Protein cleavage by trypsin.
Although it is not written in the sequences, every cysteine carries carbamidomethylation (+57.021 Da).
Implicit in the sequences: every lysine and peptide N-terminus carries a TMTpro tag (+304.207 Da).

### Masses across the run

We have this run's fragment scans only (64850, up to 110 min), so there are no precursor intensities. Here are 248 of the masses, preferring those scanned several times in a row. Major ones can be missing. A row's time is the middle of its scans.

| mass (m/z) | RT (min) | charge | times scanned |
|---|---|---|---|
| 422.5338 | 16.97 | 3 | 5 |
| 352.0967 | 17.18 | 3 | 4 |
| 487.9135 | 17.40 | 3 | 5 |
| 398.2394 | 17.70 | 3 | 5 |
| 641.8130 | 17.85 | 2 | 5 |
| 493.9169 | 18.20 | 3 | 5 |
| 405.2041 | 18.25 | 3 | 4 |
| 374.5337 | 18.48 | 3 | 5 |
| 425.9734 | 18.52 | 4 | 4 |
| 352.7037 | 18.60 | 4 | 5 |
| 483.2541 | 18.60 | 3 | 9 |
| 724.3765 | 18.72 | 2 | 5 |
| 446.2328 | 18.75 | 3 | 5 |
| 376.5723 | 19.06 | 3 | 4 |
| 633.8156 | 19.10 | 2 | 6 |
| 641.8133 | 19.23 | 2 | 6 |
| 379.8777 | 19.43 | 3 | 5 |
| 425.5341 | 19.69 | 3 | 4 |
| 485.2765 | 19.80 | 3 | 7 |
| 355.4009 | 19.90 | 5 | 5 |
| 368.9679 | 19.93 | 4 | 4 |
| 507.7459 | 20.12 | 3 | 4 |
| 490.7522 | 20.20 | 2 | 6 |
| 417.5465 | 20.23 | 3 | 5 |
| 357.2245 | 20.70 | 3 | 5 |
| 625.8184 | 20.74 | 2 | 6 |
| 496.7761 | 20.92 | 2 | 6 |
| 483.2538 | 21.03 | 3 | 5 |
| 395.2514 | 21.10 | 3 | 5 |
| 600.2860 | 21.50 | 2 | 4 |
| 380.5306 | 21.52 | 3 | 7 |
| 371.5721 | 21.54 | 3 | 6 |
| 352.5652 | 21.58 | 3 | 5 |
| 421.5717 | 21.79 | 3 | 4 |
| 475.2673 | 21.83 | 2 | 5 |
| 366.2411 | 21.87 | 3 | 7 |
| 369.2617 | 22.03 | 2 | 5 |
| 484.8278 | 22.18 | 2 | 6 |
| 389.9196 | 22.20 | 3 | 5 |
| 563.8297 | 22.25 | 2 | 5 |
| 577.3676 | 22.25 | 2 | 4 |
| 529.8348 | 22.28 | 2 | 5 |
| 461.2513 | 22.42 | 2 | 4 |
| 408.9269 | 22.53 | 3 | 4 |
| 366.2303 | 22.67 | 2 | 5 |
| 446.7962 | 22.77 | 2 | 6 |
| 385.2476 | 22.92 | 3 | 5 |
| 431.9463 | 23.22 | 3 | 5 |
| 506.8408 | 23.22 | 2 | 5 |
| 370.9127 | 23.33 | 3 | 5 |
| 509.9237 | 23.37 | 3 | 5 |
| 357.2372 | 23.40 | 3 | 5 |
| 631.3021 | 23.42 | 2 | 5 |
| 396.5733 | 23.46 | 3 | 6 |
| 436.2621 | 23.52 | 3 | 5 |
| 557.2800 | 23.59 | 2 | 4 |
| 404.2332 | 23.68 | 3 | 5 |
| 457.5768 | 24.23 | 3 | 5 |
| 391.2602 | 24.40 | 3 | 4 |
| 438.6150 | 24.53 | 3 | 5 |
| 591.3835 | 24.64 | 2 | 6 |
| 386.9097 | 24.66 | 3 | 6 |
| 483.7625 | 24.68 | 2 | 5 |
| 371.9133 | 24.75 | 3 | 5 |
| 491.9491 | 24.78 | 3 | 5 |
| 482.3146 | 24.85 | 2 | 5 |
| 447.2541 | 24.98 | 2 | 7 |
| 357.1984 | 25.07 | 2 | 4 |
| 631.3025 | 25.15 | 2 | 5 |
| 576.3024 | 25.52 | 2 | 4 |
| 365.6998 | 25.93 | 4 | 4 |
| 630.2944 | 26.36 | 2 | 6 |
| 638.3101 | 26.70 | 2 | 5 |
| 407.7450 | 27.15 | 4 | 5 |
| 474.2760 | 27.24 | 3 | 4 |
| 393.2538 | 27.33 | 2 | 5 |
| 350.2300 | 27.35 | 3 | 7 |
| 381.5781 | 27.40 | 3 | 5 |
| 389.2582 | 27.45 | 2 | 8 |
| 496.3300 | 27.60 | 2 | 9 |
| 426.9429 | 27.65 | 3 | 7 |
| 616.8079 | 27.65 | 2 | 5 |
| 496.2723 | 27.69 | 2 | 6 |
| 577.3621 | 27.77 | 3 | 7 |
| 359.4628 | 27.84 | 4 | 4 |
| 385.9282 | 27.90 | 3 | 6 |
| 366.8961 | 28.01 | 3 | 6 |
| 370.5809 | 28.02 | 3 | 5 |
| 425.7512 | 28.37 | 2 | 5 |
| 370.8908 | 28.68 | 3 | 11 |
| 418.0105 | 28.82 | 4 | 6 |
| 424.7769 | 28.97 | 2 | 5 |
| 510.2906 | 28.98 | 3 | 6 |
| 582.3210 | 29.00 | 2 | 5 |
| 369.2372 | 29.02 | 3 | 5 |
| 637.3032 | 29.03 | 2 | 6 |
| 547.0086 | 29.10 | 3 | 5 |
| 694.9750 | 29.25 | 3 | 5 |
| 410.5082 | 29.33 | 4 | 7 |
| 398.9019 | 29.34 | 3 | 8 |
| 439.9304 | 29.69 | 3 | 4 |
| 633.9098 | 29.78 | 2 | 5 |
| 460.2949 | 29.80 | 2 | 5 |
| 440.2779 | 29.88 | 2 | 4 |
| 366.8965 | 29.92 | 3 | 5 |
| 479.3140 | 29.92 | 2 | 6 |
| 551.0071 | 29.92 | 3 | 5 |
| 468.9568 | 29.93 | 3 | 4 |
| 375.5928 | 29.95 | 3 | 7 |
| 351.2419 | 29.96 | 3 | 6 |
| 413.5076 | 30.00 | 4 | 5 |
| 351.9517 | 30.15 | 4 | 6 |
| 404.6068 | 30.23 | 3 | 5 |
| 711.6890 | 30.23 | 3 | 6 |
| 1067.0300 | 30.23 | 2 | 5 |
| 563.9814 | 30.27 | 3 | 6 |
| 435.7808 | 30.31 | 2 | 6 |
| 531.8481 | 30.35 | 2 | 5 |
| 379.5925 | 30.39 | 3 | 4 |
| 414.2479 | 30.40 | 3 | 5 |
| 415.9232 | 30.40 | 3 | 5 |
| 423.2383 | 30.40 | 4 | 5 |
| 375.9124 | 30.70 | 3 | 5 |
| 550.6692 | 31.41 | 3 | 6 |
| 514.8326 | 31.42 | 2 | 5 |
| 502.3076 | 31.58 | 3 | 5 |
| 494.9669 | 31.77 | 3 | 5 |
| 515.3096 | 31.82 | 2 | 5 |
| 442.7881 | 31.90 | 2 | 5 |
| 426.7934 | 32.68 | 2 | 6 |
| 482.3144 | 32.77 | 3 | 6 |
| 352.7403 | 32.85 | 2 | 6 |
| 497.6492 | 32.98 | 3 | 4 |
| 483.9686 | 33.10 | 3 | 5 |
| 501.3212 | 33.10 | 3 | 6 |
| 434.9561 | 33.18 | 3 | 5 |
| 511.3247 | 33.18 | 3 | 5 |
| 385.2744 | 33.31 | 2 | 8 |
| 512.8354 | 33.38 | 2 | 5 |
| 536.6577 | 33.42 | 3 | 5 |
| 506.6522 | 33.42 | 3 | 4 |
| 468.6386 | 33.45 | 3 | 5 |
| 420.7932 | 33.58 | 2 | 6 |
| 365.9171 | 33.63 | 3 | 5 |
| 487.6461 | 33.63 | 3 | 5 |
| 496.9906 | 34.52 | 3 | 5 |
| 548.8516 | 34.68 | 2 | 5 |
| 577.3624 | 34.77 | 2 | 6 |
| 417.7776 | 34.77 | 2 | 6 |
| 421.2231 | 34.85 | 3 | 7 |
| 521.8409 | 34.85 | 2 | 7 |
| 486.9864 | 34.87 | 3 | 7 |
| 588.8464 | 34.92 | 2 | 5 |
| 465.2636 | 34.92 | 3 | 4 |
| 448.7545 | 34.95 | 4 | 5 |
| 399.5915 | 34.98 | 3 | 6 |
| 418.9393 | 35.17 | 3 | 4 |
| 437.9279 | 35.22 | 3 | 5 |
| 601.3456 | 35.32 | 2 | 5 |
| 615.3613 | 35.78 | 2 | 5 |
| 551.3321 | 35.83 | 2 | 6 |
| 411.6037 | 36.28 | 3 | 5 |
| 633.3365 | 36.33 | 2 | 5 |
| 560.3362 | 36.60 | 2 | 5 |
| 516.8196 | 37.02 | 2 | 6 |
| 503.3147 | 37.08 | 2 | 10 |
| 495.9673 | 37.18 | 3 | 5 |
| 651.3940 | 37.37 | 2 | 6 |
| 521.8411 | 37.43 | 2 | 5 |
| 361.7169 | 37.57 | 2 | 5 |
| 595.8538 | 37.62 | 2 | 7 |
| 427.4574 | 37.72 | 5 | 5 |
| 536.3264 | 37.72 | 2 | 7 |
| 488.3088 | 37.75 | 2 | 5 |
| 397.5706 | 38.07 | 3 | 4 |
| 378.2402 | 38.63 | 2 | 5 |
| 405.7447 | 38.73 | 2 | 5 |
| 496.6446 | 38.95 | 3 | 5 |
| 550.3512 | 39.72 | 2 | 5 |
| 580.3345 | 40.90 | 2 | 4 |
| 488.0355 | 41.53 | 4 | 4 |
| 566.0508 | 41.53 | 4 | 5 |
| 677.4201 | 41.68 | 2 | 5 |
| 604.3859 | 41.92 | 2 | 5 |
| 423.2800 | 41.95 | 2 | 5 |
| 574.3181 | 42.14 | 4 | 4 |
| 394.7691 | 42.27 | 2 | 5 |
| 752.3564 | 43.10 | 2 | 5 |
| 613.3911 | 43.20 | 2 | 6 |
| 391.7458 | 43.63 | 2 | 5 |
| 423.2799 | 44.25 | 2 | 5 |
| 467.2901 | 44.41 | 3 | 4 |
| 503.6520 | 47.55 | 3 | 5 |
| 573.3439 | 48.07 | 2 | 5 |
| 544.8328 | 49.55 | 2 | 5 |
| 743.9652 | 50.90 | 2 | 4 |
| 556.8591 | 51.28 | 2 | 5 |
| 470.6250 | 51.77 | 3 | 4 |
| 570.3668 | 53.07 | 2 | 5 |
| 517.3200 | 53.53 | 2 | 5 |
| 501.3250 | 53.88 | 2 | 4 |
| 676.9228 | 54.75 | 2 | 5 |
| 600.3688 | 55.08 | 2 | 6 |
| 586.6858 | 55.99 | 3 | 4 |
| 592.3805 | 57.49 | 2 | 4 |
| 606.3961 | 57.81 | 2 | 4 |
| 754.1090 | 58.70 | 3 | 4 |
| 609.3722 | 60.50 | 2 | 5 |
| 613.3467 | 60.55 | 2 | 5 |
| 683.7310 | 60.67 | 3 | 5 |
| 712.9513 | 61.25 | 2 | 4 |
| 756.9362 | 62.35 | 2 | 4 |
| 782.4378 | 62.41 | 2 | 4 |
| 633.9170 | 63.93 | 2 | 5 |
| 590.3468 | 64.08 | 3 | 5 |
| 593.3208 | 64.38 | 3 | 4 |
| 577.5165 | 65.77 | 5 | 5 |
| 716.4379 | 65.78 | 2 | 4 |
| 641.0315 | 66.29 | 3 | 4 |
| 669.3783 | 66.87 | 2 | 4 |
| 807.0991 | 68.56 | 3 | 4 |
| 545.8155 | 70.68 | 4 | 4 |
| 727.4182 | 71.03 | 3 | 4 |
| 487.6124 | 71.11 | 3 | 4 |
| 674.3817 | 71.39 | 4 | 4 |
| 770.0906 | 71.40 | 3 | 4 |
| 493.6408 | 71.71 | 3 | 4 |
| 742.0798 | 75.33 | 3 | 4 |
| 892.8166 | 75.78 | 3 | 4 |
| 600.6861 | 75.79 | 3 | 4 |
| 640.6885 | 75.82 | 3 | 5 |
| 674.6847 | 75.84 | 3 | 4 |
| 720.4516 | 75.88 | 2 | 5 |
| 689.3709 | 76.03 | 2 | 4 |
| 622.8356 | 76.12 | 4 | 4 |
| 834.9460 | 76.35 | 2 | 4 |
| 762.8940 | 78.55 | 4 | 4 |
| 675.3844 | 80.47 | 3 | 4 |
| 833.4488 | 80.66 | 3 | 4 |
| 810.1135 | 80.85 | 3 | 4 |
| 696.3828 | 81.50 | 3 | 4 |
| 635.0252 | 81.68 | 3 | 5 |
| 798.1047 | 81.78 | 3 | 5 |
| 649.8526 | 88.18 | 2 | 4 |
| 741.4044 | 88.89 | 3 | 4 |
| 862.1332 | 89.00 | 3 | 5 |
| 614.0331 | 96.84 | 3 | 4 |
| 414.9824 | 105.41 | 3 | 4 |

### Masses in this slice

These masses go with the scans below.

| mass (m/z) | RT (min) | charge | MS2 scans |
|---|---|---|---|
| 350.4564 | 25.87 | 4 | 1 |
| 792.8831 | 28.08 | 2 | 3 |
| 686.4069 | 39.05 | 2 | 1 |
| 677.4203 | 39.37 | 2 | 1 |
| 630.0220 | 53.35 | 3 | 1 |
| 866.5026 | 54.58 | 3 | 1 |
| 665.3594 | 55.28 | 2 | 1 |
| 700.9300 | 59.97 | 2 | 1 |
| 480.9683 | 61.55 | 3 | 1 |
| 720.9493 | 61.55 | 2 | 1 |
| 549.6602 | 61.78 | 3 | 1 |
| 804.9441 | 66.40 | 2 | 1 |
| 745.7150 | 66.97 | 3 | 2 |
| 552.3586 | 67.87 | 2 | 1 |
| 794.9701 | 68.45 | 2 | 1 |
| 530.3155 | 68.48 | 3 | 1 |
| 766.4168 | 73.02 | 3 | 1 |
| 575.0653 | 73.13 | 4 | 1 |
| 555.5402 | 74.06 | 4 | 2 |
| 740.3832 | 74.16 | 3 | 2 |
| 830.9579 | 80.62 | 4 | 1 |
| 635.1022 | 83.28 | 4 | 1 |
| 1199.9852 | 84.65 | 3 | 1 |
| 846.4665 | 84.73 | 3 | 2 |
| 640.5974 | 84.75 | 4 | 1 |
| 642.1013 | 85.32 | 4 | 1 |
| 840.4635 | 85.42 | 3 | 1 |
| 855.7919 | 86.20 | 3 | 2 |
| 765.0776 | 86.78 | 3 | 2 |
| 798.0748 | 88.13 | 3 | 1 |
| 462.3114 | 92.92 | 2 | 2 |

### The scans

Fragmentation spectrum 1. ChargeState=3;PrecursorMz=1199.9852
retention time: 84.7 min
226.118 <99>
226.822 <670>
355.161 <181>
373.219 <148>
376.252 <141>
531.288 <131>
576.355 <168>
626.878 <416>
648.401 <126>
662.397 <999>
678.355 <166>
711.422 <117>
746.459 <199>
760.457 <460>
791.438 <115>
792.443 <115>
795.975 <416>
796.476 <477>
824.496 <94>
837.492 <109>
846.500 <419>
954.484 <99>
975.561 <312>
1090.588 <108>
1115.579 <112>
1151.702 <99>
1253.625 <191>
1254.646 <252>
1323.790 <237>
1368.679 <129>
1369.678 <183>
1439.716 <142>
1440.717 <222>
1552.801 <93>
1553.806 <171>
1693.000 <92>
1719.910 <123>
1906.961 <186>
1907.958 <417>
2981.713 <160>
Shortlist:
  AGGKTQTAPVATPQELADYDAIIFGTPTR, 99%
Assigned peaks:
* 662.397 = b8^2+
* 796.476 = b11^2+ M+1
* 760.457 = b10^2+
* 846.500 = b12^2+
* 1907.958 = y17 M+1
* 626.878 = b7^2+
* 795.975 = b11^2+
* 975.561 = y9
* 1323.790 = b8
* 1440.717 = y13 M+1
* 1906.961 = y17
* 1369.678 = y12 M+1
* 355.161 = int. PQE
* 1553.806 = y14 M+1
* 576.355 = b6^2+
* 678.355 = y6
* 373.219 = y3
* 1439.716 = y13
* 376.252 = b1
* 531.288 = y5
* 1368.679 = y12
* 648.401 = int. GGKT
* 792.443 = y7 M+1
* 791.438 = y7
* 837.492 = b12-H2O^2+
* 1090.588 = y10
* 226.118 = int. PQ
* 1151.702 = b6
* 1552.801 = y14

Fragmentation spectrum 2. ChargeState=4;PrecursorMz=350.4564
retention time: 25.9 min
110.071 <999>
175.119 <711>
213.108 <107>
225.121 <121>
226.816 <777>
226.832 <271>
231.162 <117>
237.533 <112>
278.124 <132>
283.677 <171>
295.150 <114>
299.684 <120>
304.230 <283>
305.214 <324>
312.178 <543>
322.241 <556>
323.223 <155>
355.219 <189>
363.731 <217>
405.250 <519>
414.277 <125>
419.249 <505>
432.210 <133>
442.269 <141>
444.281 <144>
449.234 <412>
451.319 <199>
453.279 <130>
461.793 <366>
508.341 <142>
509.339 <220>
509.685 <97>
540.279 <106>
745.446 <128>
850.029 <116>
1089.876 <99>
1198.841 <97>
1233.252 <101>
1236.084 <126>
Shortlist:
  RFTQIHHR, 99%
Assigned peaks:
* 110.071 = imm H
* 175.119 = y1
* 312.178 = y2
* 419.249 = b4^2+
* 449.234 = y3
* 305.214 = cleaved tag
* 355.219 = b3^2+
* 432.210 = y3-NH3
* 225.121 = y3^2+
* 231.162 = b1^2+
* 295.150 = y2-NH3

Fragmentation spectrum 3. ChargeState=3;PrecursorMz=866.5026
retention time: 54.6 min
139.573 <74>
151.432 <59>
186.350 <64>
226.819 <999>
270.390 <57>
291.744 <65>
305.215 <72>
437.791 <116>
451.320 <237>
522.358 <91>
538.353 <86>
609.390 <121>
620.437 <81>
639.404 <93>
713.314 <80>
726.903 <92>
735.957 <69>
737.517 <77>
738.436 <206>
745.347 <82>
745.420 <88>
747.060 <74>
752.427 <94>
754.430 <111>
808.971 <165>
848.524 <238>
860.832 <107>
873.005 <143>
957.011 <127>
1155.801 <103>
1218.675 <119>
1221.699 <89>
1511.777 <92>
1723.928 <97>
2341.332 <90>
Shortlist:
  KHPQQEFLQVDTSK, 99%
Assigned peaks:
* 451.320 = y1
* 808.971 = b8^2+
* 873.005 = b9^2+
* 437.791 = b2^2+
* 754.430 = y4
* 860.832 = p-NH3^3+
* 1723.928 = y12
* 752.427 = b7^2+
* 639.404 = y3
* 538.353 = y2
* 737.517 = b1
* 305.215 = cleaved tag

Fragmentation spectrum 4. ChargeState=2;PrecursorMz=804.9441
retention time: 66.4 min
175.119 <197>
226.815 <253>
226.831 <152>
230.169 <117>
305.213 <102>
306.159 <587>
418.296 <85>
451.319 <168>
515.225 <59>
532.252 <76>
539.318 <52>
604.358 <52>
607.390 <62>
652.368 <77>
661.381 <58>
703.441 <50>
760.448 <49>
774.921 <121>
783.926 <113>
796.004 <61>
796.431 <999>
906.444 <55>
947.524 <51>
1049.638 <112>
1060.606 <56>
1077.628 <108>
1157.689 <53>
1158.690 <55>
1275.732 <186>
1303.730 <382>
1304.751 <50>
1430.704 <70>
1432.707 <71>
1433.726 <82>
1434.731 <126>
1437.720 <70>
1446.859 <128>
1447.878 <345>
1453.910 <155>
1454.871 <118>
Shortlist:
  LRENFLPEMR, 99%
Assigned peaks:
* 796.431 = p-NH3^2+
* 306.159 = y2
* 1303.730 = b8
* 175.119 = y1
* 1275.732 = a8
* 1049.638 = a6
* 1077.628 = b6
* 305.213 = cleaved tag
* 418.296 = b1
* 652.368 = b8^2+
* 532.252 = y4
* 515.225 = y4-NH3
* 1060.606 = b6-NH3
* 906.444 = y7
* 539.318 = b6^2+
* 947.524 = b5-NH3
* 703.441 = b3

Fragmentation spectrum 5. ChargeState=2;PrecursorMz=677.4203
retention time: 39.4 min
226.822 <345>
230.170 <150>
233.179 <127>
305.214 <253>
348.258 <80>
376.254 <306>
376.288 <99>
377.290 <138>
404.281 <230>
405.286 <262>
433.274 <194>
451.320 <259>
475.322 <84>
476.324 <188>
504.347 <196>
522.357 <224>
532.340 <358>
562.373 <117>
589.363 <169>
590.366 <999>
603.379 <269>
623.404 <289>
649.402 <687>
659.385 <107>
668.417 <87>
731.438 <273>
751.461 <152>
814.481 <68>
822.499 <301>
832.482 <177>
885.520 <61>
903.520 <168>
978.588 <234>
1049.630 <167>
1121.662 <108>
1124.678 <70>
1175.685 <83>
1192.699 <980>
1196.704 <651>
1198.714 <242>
Shortlist:
  AGVAQTAK, 99%
Assigned peaks:
* 532.340 = b3
* 376.254 = b1
* 822.499 = y5
* 623.404 = y3
* 731.438 = b5
* 603.379 = b4
* 451.320 = y1
* 305.214 = cleaved tag
* 978.588 = y7
* 522.357 = y2
* 504.347 = a3
* 433.274 = b2
* 832.482 = b6
* 903.520 = b7
* 751.461 = y4
* 668.417 = p-H2O^2+
* 348.258 = a1
* 814.481 = b6-H2O

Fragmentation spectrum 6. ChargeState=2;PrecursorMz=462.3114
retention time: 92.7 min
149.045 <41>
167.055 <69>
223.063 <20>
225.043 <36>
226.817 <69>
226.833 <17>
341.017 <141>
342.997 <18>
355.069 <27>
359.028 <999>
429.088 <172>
Shortlist: no confident match

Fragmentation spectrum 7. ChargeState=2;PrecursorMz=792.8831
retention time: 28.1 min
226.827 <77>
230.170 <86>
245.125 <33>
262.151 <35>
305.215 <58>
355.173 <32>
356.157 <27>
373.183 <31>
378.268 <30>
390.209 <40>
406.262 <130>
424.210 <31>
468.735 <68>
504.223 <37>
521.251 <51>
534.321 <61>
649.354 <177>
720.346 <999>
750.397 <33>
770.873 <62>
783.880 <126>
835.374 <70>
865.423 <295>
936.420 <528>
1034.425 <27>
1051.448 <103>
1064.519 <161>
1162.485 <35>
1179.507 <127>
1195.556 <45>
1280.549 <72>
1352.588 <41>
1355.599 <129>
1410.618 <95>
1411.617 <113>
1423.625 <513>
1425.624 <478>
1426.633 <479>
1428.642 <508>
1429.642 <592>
Shortlist:
  TQDTDAQMQSR, 99%
Assigned peaks:
* 720.346 = y6
* 936.420 = y8
* 865.423 = b5
* 649.354 = b3
* 1064.519 = b7
* 406.262 = b1
* 1179.507 = y10
* 783.880 = p-H2O^2+
* 1051.448 = y9
* 835.374 = y7
* 534.321 = b2
* 305.215 = cleaved tag
* 521.251 = y4
* 1195.556 = b8
* 390.209 = y3
* 504.223 = y4-NH3
* 262.151 = y2
* 1162.485 = y10-NH3
* 750.397 = b4
* 245.125 = y2-NH3
* 373.183 = y3-NH3
* 378.268 = a1
* 1034.425 = y9-NH3

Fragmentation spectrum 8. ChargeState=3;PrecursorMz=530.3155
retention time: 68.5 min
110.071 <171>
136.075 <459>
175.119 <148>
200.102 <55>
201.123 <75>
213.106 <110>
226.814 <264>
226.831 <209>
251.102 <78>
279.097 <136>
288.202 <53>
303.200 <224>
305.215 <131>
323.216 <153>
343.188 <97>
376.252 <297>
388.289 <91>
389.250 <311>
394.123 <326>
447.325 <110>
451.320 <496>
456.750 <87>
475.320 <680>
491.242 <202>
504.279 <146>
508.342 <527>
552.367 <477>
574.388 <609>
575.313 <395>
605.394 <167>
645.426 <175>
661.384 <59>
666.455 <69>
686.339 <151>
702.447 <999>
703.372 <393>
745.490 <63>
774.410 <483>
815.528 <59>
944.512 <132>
Shortlist:
  AVVAGLAQADTLR, 99%
Assigned peaks:
* 702.447 = b5
* 475.320 = b2
* 574.388 = b3
* 774.410 = y7
* 575.313 = y5
* 703.372 = y6
* 389.250 = y3
* 376.252 = b1
* 645.426 = b4
* 686.339 = y6-NH3
* 175.119 = y1
* 504.279 = y4
* 944.512 = y9
* 305.215 = cleaved tag
* 447.325 = a2
* 343.188 = y6-H2O^2+
* 815.528 = b6
* 200.102 = int. AQ
* 288.202 = y2

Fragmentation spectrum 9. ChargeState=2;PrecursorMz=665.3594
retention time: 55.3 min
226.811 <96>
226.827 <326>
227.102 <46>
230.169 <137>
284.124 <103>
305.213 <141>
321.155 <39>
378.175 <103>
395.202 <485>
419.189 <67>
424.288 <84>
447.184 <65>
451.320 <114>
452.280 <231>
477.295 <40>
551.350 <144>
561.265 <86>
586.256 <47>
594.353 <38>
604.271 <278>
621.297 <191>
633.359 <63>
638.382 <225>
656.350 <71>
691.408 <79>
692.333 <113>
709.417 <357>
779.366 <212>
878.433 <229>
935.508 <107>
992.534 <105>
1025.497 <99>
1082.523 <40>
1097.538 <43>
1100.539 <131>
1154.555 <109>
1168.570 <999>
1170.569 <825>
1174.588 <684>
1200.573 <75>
Shortlist:
  FVSAPEGYR, 99%
Assigned peaks:
* 395.202 = y3
* 709.417 = b4
* 604.271 = y5-NH3
* 452.280 = b1
* 878.433 = y8
* 638.382 = b3
* 779.366 = y7
* 621.297 = y5
* 551.350 = b2
* 305.213 = cleaved tag
* 692.333 = y6
* 935.508 = b6
* 992.534 = b7
* 284.124 = int. PEG
* 378.175 = y3-NH3
* 424.288 = a1
* 691.408 = b4-H2O
* 656.350 = p-H2O^2+
* 447.184 = int. PEGY
* 227.102 = int. PE
* 321.155 = y2-NH3

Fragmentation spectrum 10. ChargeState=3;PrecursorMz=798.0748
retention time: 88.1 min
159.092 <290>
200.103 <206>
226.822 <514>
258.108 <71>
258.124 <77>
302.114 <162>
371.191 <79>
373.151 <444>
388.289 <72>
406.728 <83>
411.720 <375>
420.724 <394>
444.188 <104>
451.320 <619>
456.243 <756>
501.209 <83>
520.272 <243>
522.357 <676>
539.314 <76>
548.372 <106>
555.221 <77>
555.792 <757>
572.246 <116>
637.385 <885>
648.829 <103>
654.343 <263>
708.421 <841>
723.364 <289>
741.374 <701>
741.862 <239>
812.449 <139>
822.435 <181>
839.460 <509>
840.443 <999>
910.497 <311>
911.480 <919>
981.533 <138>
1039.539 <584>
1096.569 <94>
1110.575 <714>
Shortlist:
  SFDSVAQAWDAAMADAK, 99%
Assigned peaks:
* 840.443 = b5
* 911.480 = b6
* 637.385 = y3
* 708.421 = y4
* 1110.575 = b8
* 741.374 = b4
* 522.357 = y2
* 451.320 = y1
* 1039.539 = b7
* 839.460 = y5
* 373.151 = int. AWD
* 411.720 = y5-NH3^2+
* 910.497 = y6
* 159.092 = imm W
* 723.364 = b4-H2O
* 654.343 = b3
* 200.103 = int. AQ
* 822.435 = b5-H2O
* 302.114 = int. WD
* 812.449 = a5
* 981.533 = y7
* 444.188 = int. AWDA
* 1096.569 = y8
* 501.209 = int. QAWD
* 258.124 = int. AW
* 539.314 = b2
* 258.108 = int. DAA

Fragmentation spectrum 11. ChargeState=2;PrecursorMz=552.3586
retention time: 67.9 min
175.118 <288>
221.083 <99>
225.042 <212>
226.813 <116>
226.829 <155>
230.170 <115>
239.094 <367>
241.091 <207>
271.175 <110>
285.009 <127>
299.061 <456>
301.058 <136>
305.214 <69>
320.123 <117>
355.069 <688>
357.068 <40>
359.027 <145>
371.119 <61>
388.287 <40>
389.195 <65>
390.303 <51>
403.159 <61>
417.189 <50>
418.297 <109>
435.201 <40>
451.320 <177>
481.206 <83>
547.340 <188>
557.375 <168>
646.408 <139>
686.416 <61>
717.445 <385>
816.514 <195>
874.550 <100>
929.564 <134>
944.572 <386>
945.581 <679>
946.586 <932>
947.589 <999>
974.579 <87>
Shortlist:
  IEVAVLR, 90%
Assigned peaks:
* 717.445 = b4
* 175.118 = y1
* 816.514 = b5
* 547.340 = b2
* 557.375 = y5
* 646.408 = b3
* 271.175 = y2-NH3
* 418.297 = b1
* 305.214 = cleaved tag
* 686.416 = y6
* 390.303 = a1

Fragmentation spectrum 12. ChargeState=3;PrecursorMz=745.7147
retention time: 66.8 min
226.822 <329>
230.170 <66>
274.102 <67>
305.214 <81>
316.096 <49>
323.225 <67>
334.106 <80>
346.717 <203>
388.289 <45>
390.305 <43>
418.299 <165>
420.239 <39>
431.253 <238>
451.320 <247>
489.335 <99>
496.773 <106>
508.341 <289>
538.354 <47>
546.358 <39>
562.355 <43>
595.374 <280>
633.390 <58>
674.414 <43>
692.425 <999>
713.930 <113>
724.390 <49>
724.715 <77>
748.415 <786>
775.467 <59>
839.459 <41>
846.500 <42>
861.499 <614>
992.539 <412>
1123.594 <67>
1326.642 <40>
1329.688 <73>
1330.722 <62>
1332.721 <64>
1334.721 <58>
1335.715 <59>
Shortlist:
  IAGSDIMMSDAM[+15.9949]PSGK, 98%
Assigned peaks:
* 692.425 = y4
* 748.415 = b5
* 861.499 = b6
* 992.539 = b7
* 508.341 = y2
* 595.374 = y3
* 451.320 = y1
* 346.717 = y4^2+
* 418.299 = b1
* 489.335 = b2
* 305.214 = cleaved tag
* 334.106 = int. MSD
* 274.102 = int. SDA
* 775.467 = y5-CH4SO
* 633.390 = b4
* 316.096 = int. MSD-H2O
* 674.414 = y4-H2O
* 390.305 = a1
* 846.500 = y6-CH4SO
* 839.459 = y5
* 546.358 = b3
* 420.239 = y5^2+

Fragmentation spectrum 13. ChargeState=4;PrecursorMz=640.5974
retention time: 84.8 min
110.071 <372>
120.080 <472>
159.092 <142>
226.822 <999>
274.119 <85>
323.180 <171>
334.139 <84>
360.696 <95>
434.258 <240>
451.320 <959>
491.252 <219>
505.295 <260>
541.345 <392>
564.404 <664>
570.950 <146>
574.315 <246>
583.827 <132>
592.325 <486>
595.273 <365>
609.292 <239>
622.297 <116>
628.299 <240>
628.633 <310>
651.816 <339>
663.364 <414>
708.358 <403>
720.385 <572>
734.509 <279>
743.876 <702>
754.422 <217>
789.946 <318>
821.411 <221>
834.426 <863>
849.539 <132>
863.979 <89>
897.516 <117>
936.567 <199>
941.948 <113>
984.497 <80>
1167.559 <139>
Shortlist: unidentified

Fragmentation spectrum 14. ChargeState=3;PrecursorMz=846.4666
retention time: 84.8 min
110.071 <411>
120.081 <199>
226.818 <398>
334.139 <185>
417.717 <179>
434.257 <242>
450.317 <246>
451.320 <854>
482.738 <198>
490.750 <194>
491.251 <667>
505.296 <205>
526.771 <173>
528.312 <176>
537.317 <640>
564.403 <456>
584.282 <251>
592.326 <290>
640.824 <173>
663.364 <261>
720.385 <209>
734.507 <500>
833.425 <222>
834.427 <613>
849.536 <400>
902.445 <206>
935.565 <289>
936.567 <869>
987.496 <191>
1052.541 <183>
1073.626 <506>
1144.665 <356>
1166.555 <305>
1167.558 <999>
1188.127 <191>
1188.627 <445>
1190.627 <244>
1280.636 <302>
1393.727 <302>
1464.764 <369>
Shortlist:
  EASAGNFADLLAHSDGLIK, 99%
Assigned peaks:
* 1167.558 = b9
* 936.567 = y6
* 451.320 = y1
* 537.317 = y7^2+
* 834.427 = b6
* 1073.626 = y7
* 734.507 = y4
* 564.403 = y2
* 110.071 = imm H
* 849.536 = y5
* 1464.764 = b12
* 1144.665 = y8
* 1280.636 = b10
* 1393.727 = b11
* 592.326 = b3
* 663.364 = b4
* 434.257 = b1
* 720.385 = b5
* 902.445 = b15^2+
* 505.296 = b2
* 120.081 = imm F
* 987.496 = b17^2+
* 334.139 = int. FAD
* 1052.541 = b8
* 528.312 = y7-H2O^2+

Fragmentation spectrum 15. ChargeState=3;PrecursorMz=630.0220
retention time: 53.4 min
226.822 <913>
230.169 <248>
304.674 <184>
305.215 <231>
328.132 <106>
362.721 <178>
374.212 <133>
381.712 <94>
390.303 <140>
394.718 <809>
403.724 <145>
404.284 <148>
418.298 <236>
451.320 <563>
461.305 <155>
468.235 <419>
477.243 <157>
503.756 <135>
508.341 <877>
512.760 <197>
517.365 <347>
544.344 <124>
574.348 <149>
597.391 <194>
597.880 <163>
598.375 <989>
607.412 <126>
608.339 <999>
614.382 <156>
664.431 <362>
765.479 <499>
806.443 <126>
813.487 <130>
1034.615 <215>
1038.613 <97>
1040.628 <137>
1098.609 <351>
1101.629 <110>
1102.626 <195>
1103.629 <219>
Shortlist:
  VGM[+15.9949]PTM[+15.9949]AVTGVGK, 99%
Assigned peaks:
* 608.339 = b3
* 508.341 = y2
* 451.320 = y1
* 765.479 = y5
* 664.431 = y4
* 305.215 = cleaved tag
* 461.305 = b2
* 404.284 = b1
* 607.412 = y3
* 806.443 = b5
* 544.344 = b3-CH4SO

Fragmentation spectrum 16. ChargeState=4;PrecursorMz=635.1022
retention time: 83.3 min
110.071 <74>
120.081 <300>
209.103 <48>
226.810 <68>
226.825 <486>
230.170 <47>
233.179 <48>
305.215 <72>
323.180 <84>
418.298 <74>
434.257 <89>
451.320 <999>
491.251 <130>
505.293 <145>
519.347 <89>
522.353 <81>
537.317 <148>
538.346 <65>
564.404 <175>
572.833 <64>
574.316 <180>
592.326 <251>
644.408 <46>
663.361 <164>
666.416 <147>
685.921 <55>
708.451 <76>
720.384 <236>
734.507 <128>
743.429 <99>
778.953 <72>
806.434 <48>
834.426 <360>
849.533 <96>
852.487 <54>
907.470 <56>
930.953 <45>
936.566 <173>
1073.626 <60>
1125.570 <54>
The same neutral mass as scan 14, at another charge. Recurring here: that scan's b6, y1, y2, y4, y5, y6, y7 and y7^2+.
Shortlist:
  EASAGNFADLLAHSDGLIK, 99%
Assigned peaks:
* 451.320 = y1
* 834.426 = b6
* 120.081 = imm F
* 592.326 = b3
* 720.384 = b5
* 574.316 = b3-H2O
* 564.404 = y2
* 936.566 = y6
* 663.361 = b4
* 537.317 = y7^2+
* 505.293 = b2
* 734.507 = y4
* 743.429 = y11^2+
* 849.533 = y5
* 434.257 = b1
* 110.071 = imm H
* 778.953 = y12^2+
* 305.215 = cleaved tag
* 572.833 = y8^2+
* 1073.626 = y7
* 685.921 = y10^2+
* 852.487 = y13^2+
* 806.434 = a6
* 209.103 = int. AH
* 930.953 = b16^2+

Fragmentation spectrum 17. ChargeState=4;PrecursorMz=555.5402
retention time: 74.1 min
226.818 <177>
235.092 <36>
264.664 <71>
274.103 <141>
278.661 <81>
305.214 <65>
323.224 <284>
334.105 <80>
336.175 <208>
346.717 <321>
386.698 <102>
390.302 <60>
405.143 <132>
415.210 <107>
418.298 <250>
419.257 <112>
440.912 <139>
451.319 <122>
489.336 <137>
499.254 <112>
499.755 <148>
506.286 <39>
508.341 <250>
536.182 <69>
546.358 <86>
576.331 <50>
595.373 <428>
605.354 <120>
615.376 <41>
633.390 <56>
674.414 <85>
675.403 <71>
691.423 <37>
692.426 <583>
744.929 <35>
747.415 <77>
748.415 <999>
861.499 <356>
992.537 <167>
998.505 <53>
Relative to scan 12, this peptide measures about 15.99 Da lighter. Shared peaks include scan 12's b5, b6, b7, y1, y2, y3, y4 and y4^2+.
Shortlist:
  IAGSDIMMSDAMPSGK, 99%
Assigned peaks:
* 748.415 = b5
* 692.426 = y4
* 595.373 = y3
* 861.499 = b6
* 346.717 = y4^2+
* 508.341 = y2
* 418.298 = b1
* 992.537 = b7
* 274.103 = int. SDA
* 489.336 = b2
* 405.143 = int. MSDA
* 451.319 = y1
* 546.358 = b3
* 674.414 = y4-H2O
* 334.105 = int. MSD
* 675.403 = y4-NH3
* 305.214 = cleaved tag
* 390.302 = a1
* 633.390 = b4
* 615.376 = b4-H2O

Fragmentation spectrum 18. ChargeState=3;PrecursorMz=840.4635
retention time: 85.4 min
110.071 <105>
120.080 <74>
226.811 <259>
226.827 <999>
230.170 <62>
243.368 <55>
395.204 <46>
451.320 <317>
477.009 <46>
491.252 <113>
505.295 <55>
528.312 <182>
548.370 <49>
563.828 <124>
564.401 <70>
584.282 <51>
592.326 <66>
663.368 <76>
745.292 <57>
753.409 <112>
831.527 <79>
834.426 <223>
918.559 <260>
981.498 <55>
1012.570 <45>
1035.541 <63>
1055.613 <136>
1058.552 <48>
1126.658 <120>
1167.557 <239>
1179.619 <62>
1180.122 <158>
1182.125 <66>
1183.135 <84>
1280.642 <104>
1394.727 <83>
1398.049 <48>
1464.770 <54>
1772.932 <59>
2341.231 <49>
Relative to scan 14, this peptide measures about 18.01 Da lighter. Recurring here: that scan's b3, b4, b6, b9, b10, b12, y1 and y2. Moved by the same mass, divided by the ion's charge: scan 14's y5 to 831.527, y6 to 918.559, y7 to 1055.613, y7^2+ to 528.312, y8 to 1126.658.
Shortlist:
  EASAGNFADLLAHSD[-18.0106]GLIK, 80%
Assigned peaks:
* 451.320 = y1
* 918.559 = y6
* 1167.557 = b9
* 834.426 = b6
* 528.312 = y7^2+
* 1055.613 = y7
* 563.828 = y8^2+
* 1126.658 = y8
* 110.071 = imm H
* 1280.642 = b10
* 831.527 = y5
* 663.368 = b4
* 120.080 = imm F
* 564.401 = y2
* 592.326 = b3
* 981.498 = b7
* 505.295 = b2
* 1464.770 = b12

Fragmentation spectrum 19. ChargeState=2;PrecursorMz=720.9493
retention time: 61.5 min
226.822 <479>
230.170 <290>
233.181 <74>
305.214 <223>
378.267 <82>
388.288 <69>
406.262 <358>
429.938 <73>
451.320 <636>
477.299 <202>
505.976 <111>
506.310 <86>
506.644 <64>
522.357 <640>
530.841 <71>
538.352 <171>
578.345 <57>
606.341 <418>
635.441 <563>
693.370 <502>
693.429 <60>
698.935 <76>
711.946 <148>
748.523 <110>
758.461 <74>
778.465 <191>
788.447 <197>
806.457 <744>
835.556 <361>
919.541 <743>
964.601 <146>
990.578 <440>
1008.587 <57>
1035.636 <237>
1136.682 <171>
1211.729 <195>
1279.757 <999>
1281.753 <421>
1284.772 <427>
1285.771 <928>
Shortlist:
  TAESILAK, 99%
Assigned peaks:
* 806.457 = b5
* 919.541 = b6
* 522.357 = y2
* 451.320 = y1
* 635.441 = y3
* 693.370 = b4
* 990.578 = b7
* 606.341 = b3
* 835.556 = y5
* 406.262 = b1
* 1035.636 = y7
* 305.214 = cleaved tag
* 477.299 = b2
* 788.447 = b5-H2O
* 778.465 = a5
* 711.946 = p-H2O^2+
* 964.601 = y6
* 748.523 = y4
* 378.267 = a1
* 578.345 = a3

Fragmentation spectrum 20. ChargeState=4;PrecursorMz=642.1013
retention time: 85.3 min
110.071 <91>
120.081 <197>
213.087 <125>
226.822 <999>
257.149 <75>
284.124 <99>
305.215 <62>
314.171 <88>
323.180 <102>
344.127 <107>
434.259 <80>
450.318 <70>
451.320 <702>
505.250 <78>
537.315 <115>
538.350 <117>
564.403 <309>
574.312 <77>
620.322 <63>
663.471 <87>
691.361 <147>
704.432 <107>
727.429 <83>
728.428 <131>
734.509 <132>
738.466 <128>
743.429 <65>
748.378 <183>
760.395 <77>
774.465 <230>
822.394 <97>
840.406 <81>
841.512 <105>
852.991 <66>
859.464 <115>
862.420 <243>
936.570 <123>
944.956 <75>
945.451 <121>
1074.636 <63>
Compared with scan 16, the neutral mass is about 28.00 Da heavier. The peaks in common include scan 16's b1, y1, y2, y4, y6, y7^2+ and y11^2+. Shifted by that mass, divided by the ion's charge: scan 16's b3 to 620.322, b4 to 691.361, b5 to 748.378, b6 to 862.420, b16^2+ to 944.956.
Shortlist:
  EAS[+27.9949]AGNFADLLAHSDGLIK, 85%
Assigned peaks:
* 451.320 = y1
* 564.403 = y2
* 862.420 = b6
* 120.081 = imm F
* 748.378 = b5
* 691.361 = b4
* 734.509 = y4
* 936.570 = y6
* 945.451 = b16^2+ M+1
* 537.315 = y7^2+
* 110.071 = imm H
* 434.259 = b1
* 944.956 = b16^2+
* 743.429 = y11^2+
* 620.322 = b3
* 305.215 = cleaved tag

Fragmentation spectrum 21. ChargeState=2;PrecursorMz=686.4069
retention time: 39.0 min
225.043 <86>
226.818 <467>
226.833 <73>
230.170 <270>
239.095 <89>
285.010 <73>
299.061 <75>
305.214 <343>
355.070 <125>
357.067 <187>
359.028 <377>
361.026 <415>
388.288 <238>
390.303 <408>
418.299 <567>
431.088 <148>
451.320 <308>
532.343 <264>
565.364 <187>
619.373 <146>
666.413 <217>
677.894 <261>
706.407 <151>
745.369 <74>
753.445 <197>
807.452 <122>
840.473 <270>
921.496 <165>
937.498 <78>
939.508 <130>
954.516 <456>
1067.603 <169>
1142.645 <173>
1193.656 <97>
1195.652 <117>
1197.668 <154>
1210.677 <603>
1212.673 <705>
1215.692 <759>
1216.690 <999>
Shortlist:
  INSSTNK, 99%
Assigned peaks:
* 418.299 = b1
* 954.516 = y6
* 390.303 = a1
* 305.214 = cleaved tag
* 451.320 = y1
* 840.473 = y5
* 532.343 = b2
* 677.894 = p-NH3^2+
* 666.413 = y3
* 753.445 = y4
* 565.364 = y2
* 921.496 = b6
* 706.407 = b4
* 619.373 = b3
* 807.452 = b5
* 937.498 = y6-NH3

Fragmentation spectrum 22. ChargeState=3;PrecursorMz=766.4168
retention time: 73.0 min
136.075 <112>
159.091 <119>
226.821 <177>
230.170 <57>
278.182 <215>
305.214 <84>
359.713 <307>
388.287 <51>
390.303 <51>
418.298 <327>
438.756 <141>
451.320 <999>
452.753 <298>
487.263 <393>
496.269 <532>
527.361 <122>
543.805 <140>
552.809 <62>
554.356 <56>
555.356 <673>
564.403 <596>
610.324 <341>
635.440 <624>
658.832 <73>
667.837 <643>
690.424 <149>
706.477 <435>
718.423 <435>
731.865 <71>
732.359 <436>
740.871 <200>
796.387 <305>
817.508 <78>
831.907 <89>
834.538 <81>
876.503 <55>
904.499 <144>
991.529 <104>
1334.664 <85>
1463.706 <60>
Shortlist:
  LHYWSLDDEQAAIK, 99%
Assigned peaks:
* 451.320 = y1
* 555.356 = b2
* 667.837 = b8^2+
* 635.440 = y3
* 564.403 = y2
* 496.269 = b5^2+
* 732.359 = b9^2+
* 718.423 = b3
* 706.477 = y4
* 487.263 = b5-H2O^2+
* 610.324 = b7^2+
* 418.298 = b1
* 359.713 = b3^2+
* 796.387 = b10^2+
* 452.753 = b4^2+
* 278.182 = b2^2+
* 690.424 = a3
* 904.499 = b4
* 543.805 = b6-H2O^2+
* 527.361 = a2
* 159.091 = imm W
* 136.075 = imm Y
* 991.529 = b5
* 831.907 = b11^2+
* 1334.664 = b8
* 305.214 = cleaved tag
* 834.538 = y5
* 817.508 = y5-NH3
* 658.832 = b8-H2O^2+
* 552.809 = b6^2+
* 1463.706 = b9
* 876.503 = a4
* 390.303 = a1

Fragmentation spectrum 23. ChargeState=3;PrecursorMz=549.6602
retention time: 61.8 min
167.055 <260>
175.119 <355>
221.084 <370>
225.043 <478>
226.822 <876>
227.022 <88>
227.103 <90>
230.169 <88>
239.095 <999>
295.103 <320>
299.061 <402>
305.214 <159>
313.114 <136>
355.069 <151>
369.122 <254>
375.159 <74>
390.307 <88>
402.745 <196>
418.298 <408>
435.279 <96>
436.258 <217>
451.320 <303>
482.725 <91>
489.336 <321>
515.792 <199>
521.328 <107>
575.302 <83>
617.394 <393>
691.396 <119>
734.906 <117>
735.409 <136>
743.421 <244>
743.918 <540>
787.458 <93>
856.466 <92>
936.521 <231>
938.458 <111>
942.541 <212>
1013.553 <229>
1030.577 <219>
Shortlist:
  IAQPELVNFRR, 99%
Assigned peaks:
* 418.298 = b1
* 617.394 = b3
* 175.119 = y1
* 489.336 = b2
* 1013.553 = y8-NH3
* 1030.577 = y8
* 515.792 = y8^2+
* 402.745 = y6^2+
* 305.214 = cleaved tag
* 691.396 = y5
* 787.458 = y6-NH3
* 390.307 = a1
* 575.302 = y4-NH3

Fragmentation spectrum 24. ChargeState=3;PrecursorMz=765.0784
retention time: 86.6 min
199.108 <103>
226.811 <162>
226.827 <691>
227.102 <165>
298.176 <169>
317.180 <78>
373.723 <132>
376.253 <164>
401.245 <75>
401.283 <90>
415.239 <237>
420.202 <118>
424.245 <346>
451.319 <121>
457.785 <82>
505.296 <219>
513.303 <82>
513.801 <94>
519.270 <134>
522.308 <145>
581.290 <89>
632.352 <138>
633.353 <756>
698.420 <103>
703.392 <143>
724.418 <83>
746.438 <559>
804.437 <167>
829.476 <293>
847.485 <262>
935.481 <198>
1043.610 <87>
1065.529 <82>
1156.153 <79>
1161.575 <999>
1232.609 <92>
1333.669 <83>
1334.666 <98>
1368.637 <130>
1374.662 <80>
Shortlist:
  AQ[+0.9840]QLTLTAPEMTALVGGMR, 98%
Assigned peaks:
* 1161.575 = y11
* 633.353 = b3
* 746.438 = b4
* 829.476 = b5-H2O
* 847.485 = b5
* 505.296 = b2
* 935.481 = y9
* 804.437 = y8
* 227.102 = int. PE
* 376.253 = b1
* 703.392 = y7
* 632.352 = y6
* 519.270 = y5
* 420.202 = y4
* 199.108 = int. PE-CO
* 1334.666 = y13 M+1
* 1232.609 = y12
* 581.290 = y11^2+
* 1043.610 = b7-H2O
* 1333.669 = y13

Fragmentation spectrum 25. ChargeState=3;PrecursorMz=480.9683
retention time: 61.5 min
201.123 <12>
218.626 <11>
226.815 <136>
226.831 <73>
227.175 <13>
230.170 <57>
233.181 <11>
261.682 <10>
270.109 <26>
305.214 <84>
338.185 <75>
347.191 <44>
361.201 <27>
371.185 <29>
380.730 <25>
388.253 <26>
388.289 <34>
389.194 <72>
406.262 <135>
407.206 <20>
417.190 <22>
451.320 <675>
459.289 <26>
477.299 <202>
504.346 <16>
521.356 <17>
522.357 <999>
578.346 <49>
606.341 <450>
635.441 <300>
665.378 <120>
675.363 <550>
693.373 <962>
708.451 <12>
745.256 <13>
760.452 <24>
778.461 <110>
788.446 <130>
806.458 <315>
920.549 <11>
The same neutral mass as scan 19, at another charge and at about the same time. The peaks in common include scan 19's b1, b2, b3, b4, b5, y1, y2 and y3.
Shortlist:
  TAESILAK, 99%
Assigned peaks:
* 522.357 = y2
* 693.373 = b4
* 451.320 = y1
* 675.363 = b4-H2O
* 606.341 = b3
* 806.458 = b5
* 635.441 = y3
* 477.299 = b2
* 406.262 = b1
* 788.446 = b5-H2O
* 665.378 = a4
* 778.461 = a5
* 305.214 = cleaved tag
* 578.346 = a3
* 459.289 = b2-H2O
* 504.346 = y2-H2O
* 227.175 = int. IL
* 201.123 = int. SI
* 261.682 = y2^2+

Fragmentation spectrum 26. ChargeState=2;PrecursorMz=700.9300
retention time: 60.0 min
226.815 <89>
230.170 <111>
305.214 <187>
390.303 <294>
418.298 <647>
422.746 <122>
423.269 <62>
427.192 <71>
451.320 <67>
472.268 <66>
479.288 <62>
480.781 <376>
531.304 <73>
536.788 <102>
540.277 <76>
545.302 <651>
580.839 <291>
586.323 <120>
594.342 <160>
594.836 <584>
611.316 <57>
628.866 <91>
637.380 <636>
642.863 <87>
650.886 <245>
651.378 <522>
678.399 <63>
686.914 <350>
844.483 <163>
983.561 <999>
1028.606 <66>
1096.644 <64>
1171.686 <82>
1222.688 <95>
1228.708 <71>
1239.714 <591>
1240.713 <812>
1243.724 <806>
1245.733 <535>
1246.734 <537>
Shortlist:
  LPSQNIAVVR, 90%
Assigned peaks:
* 983.561 = y9
* 418.298 = b1
* 390.303 = a1
* 305.214 = cleaved tag
* 844.483 = b5
* 1028.606 = b7

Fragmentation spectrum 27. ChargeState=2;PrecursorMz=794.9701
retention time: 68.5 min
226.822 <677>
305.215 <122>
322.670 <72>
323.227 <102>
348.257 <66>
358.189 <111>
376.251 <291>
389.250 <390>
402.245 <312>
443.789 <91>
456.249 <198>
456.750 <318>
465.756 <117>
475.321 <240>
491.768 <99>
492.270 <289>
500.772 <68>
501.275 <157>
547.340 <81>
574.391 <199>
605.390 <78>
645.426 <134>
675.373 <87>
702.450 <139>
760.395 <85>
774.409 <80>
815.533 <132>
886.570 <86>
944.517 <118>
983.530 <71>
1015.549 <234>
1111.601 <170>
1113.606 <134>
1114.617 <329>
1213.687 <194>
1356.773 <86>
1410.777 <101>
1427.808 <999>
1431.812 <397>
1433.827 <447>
The same neutral mass as scan 8, in a different charge state and at about the same time. The peaks in common include that scan's b2, b3, b4, b5, b6, y3, y7 and y9.
Shortlist:
  AVVAGLAQADTLR, 99%
Assigned peaks:
* 389.250 = y3
* 1114.617 = y11
* 376.251 = b1
* 475.321 = b2
* 1015.549 = y10
* 574.391 = b3
* 1213.687 = y12
* 702.450 = b5
* 645.426 = b4
* 815.533 = b6
* 305.215 = cleaved tag
* 944.517 = y9
* 886.570 = b7
* 774.409 = y7
* 348.257 = a1

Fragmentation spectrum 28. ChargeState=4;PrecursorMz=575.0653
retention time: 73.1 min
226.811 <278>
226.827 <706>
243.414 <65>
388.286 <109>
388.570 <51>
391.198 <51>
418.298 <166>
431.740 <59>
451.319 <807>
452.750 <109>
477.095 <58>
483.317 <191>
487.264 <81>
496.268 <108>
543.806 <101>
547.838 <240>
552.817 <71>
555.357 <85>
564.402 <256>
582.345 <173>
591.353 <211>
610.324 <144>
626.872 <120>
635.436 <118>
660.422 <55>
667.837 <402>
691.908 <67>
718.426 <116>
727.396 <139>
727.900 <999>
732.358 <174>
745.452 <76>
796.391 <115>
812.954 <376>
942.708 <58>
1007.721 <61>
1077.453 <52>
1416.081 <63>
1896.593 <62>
The same neutral mass as scan 22, in a different charge state and at about the same time. Recurring here: scan 22's b5^2+, b7^2+, b8^2+, b9^2+, b10^2+, y1, y2 and y3.
Shortlist:
  LHYWSLDDEQAAIK, 99%
Assigned peaks:
* 451.319 = y1
* 667.837 = b8^2+
* 564.402 = y2
* 732.358 = b9^2+
* 418.298 = b1
* 610.324 = b7^2+
* 635.436 = y3
* 718.426 = b3
* 796.391 = b10^2+
* 452.750 = b4^2+
* 496.268 = b5^2+
* 543.806 = b6-H2O^2+
* 555.357 = b2
* 487.264 = b5-H2O^2+

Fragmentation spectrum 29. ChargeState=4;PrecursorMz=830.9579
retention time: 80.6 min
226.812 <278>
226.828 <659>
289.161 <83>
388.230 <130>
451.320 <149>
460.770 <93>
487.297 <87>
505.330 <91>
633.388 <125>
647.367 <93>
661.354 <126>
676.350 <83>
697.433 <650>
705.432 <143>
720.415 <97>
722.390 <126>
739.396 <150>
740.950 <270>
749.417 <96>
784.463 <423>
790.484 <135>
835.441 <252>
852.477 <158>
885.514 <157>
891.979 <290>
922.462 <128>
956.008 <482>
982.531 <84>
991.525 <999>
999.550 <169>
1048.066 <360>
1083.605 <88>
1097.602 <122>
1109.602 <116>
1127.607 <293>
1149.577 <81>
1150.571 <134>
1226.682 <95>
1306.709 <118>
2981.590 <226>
Shortlist:
  SLQSVTVTDAHPEIQALVGANTSPLVVNR, 99%
Assigned peaks:
* 991.525 = b16^2+
* 697.433 = y6
* 956.008 = b15^2+
* 784.463 = y7
* 1048.066 = b17^2+
* 1127.607 = y11
* 891.979 = b14^2+
* 835.441 = b13^2+
* 999.550 = y9
* 885.514 = y8
* 388.230 = y3
* 722.390 = b11^2+
* 633.388 = b3
* 1097.602 = b18^2+
* 1306.709 = b10
* 1109.602 = y11-H2O
* 720.415 = b4
* 1226.682 = y12
* 505.330 = b2
* 487.297 = y4
* 982.531 = y9-NH3
* 289.161 = y2

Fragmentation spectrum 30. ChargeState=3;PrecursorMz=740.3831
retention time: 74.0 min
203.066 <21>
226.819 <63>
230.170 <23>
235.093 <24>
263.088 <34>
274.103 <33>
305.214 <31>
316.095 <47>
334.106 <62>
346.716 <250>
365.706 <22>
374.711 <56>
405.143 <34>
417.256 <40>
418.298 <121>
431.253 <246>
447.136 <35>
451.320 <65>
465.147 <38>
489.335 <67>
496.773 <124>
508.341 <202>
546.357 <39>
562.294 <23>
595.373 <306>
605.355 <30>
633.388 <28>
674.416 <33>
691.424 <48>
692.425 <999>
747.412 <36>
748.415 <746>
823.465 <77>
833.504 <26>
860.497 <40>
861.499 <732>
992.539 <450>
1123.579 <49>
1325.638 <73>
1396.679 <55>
Same neutral mass as scan 17, in a different charge state and at about the same time. Recurring here: scan 17's b5, b6, b7, y1, y2, y3, y4 and y4^2+.
Shortlist:
  IAGSDIMMSDAMPSGK, 99%
Assigned peaks:
* 692.425 = y4
* 748.415 = b5
* 861.499 = b6
* 992.539 = b7
* 595.373 = y3
* 346.716 = y4^2+
* 508.341 = y2
* 418.298 = b1
* 823.465 = y5
* 1325.638 = b10
* 489.335 = b2
* 451.320 = y1
* 334.106 = int. MSD
* 1396.679 = b11
* 1123.579 = b8
* 316.095 = int. MSD-H2O
* 546.357 = b3
* 465.147 = int. MMSD
* 263.088 = int. MM
* 405.143 = int. MSDA
* 274.103 = int. SDA
* 674.416 = y4-H2O
* 305.214 = cleaved tag
* 633.388 = b4
* 833.504 = a6
* 235.093 = int. MM-CO
* 203.066 = int. SD

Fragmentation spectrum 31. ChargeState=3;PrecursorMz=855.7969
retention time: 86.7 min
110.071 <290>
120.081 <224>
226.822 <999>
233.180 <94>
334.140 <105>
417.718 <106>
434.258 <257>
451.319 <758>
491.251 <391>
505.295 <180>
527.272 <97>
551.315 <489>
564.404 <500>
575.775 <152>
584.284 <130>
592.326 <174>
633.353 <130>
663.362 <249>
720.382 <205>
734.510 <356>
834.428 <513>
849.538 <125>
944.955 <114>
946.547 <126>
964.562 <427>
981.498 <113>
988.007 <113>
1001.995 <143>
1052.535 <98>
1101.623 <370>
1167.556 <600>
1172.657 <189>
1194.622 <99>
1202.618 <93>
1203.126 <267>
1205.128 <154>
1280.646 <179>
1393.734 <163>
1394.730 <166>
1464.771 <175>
Same neutral mass as scan 20, in a different charge state. A modification may sit on another residue here, which would move the fragments between the two sites. Recurring here: scan 20's b1, b16^2+, y1, y2 and y4.
Shortlist:
  EASAGNFADLLAHS[+27.9949]DGLIK, 90%
Assigned peaks:
* 451.319 = y1
* 1167.556 = b9
* 834.428 = b6
* 564.404 = y2
* 551.315 = y7^2+
* 964.562 = y6
* 1101.623 = y7
* 734.510 = y4
* 110.071 = imm H
* 434.258 = b1
* 663.362 = b4
* 120.081 = imm F
* 720.382 = b5
* 1172.657 = y8
* 505.295 = b2
* 1280.646 = b10
* 1464.771 = b12
* 592.326 = b3
* 1394.730 = b11 M+1
* 1393.734 = b11
* 946.547 = y6-H2O
* 849.538 = y5
* 944.955 = b16^2+
* 981.498 = b7
* 334.140 = int. FAD
* 1052.535 = b8

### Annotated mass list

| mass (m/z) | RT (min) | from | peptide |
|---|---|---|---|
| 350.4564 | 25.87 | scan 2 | RFTQIHHR |
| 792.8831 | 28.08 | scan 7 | TQDTDAQMQSR |
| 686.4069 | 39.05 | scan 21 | INSSTNK |
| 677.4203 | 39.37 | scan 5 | AGVAQTAK |
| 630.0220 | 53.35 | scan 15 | VGM[+15.9949]PTM[+15.9949]AVTGVGK |
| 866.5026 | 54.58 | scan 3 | KHPQQEFLQVDTSK |
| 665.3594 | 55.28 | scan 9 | FVSAPEGYR |
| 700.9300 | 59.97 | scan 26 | LPSQNIAVVR |
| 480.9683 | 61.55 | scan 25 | TAESILAK |
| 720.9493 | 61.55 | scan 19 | TAESILAK |
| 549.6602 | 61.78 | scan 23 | IAQPELVNFRR |
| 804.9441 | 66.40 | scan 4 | LRENFLPEMR |
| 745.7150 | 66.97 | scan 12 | IAGSDIMMSDAM[+15.9949]PSGK |
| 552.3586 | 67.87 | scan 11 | IEVAVLR |
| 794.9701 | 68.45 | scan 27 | AVVAGLAQADTLR |
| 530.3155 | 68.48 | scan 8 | AVVAGLAQADTLR |
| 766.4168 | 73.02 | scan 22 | LHYWSLDDEQAAIK |
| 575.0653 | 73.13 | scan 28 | LHYWSLDDEQAAIK |
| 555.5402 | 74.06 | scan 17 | IAGSDIMMSDAMPSGK |
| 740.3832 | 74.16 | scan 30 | IAGSDIMMSDAMPSGK |
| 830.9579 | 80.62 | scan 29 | SLQSVTVTDAHPEIQALVGANTSPLVVNR |
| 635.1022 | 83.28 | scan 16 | EASAGNFADLLAHSDGLIK |
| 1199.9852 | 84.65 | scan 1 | AGGKTQTAPVATPQELADYDAIIFGTPTR |
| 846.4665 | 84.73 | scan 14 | EASAGNFADLLAHSDGLIK |
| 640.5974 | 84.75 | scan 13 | unassigned |
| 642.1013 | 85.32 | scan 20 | EAS[+27.9949]AGNFADLLAHSDGLIK |
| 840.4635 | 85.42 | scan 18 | EASAGNFADLLAHSD[-18.0106]GLIK (uncertain) |
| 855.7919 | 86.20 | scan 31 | EASAGNFADLLAHS[+27.9949]DGLIK |
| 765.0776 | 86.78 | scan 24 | AQ[+0.9840]QLTLTAPEMTALVGGMR |
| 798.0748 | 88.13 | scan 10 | SFDSVAQAWDAAMADAK |
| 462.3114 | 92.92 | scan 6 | unassigned |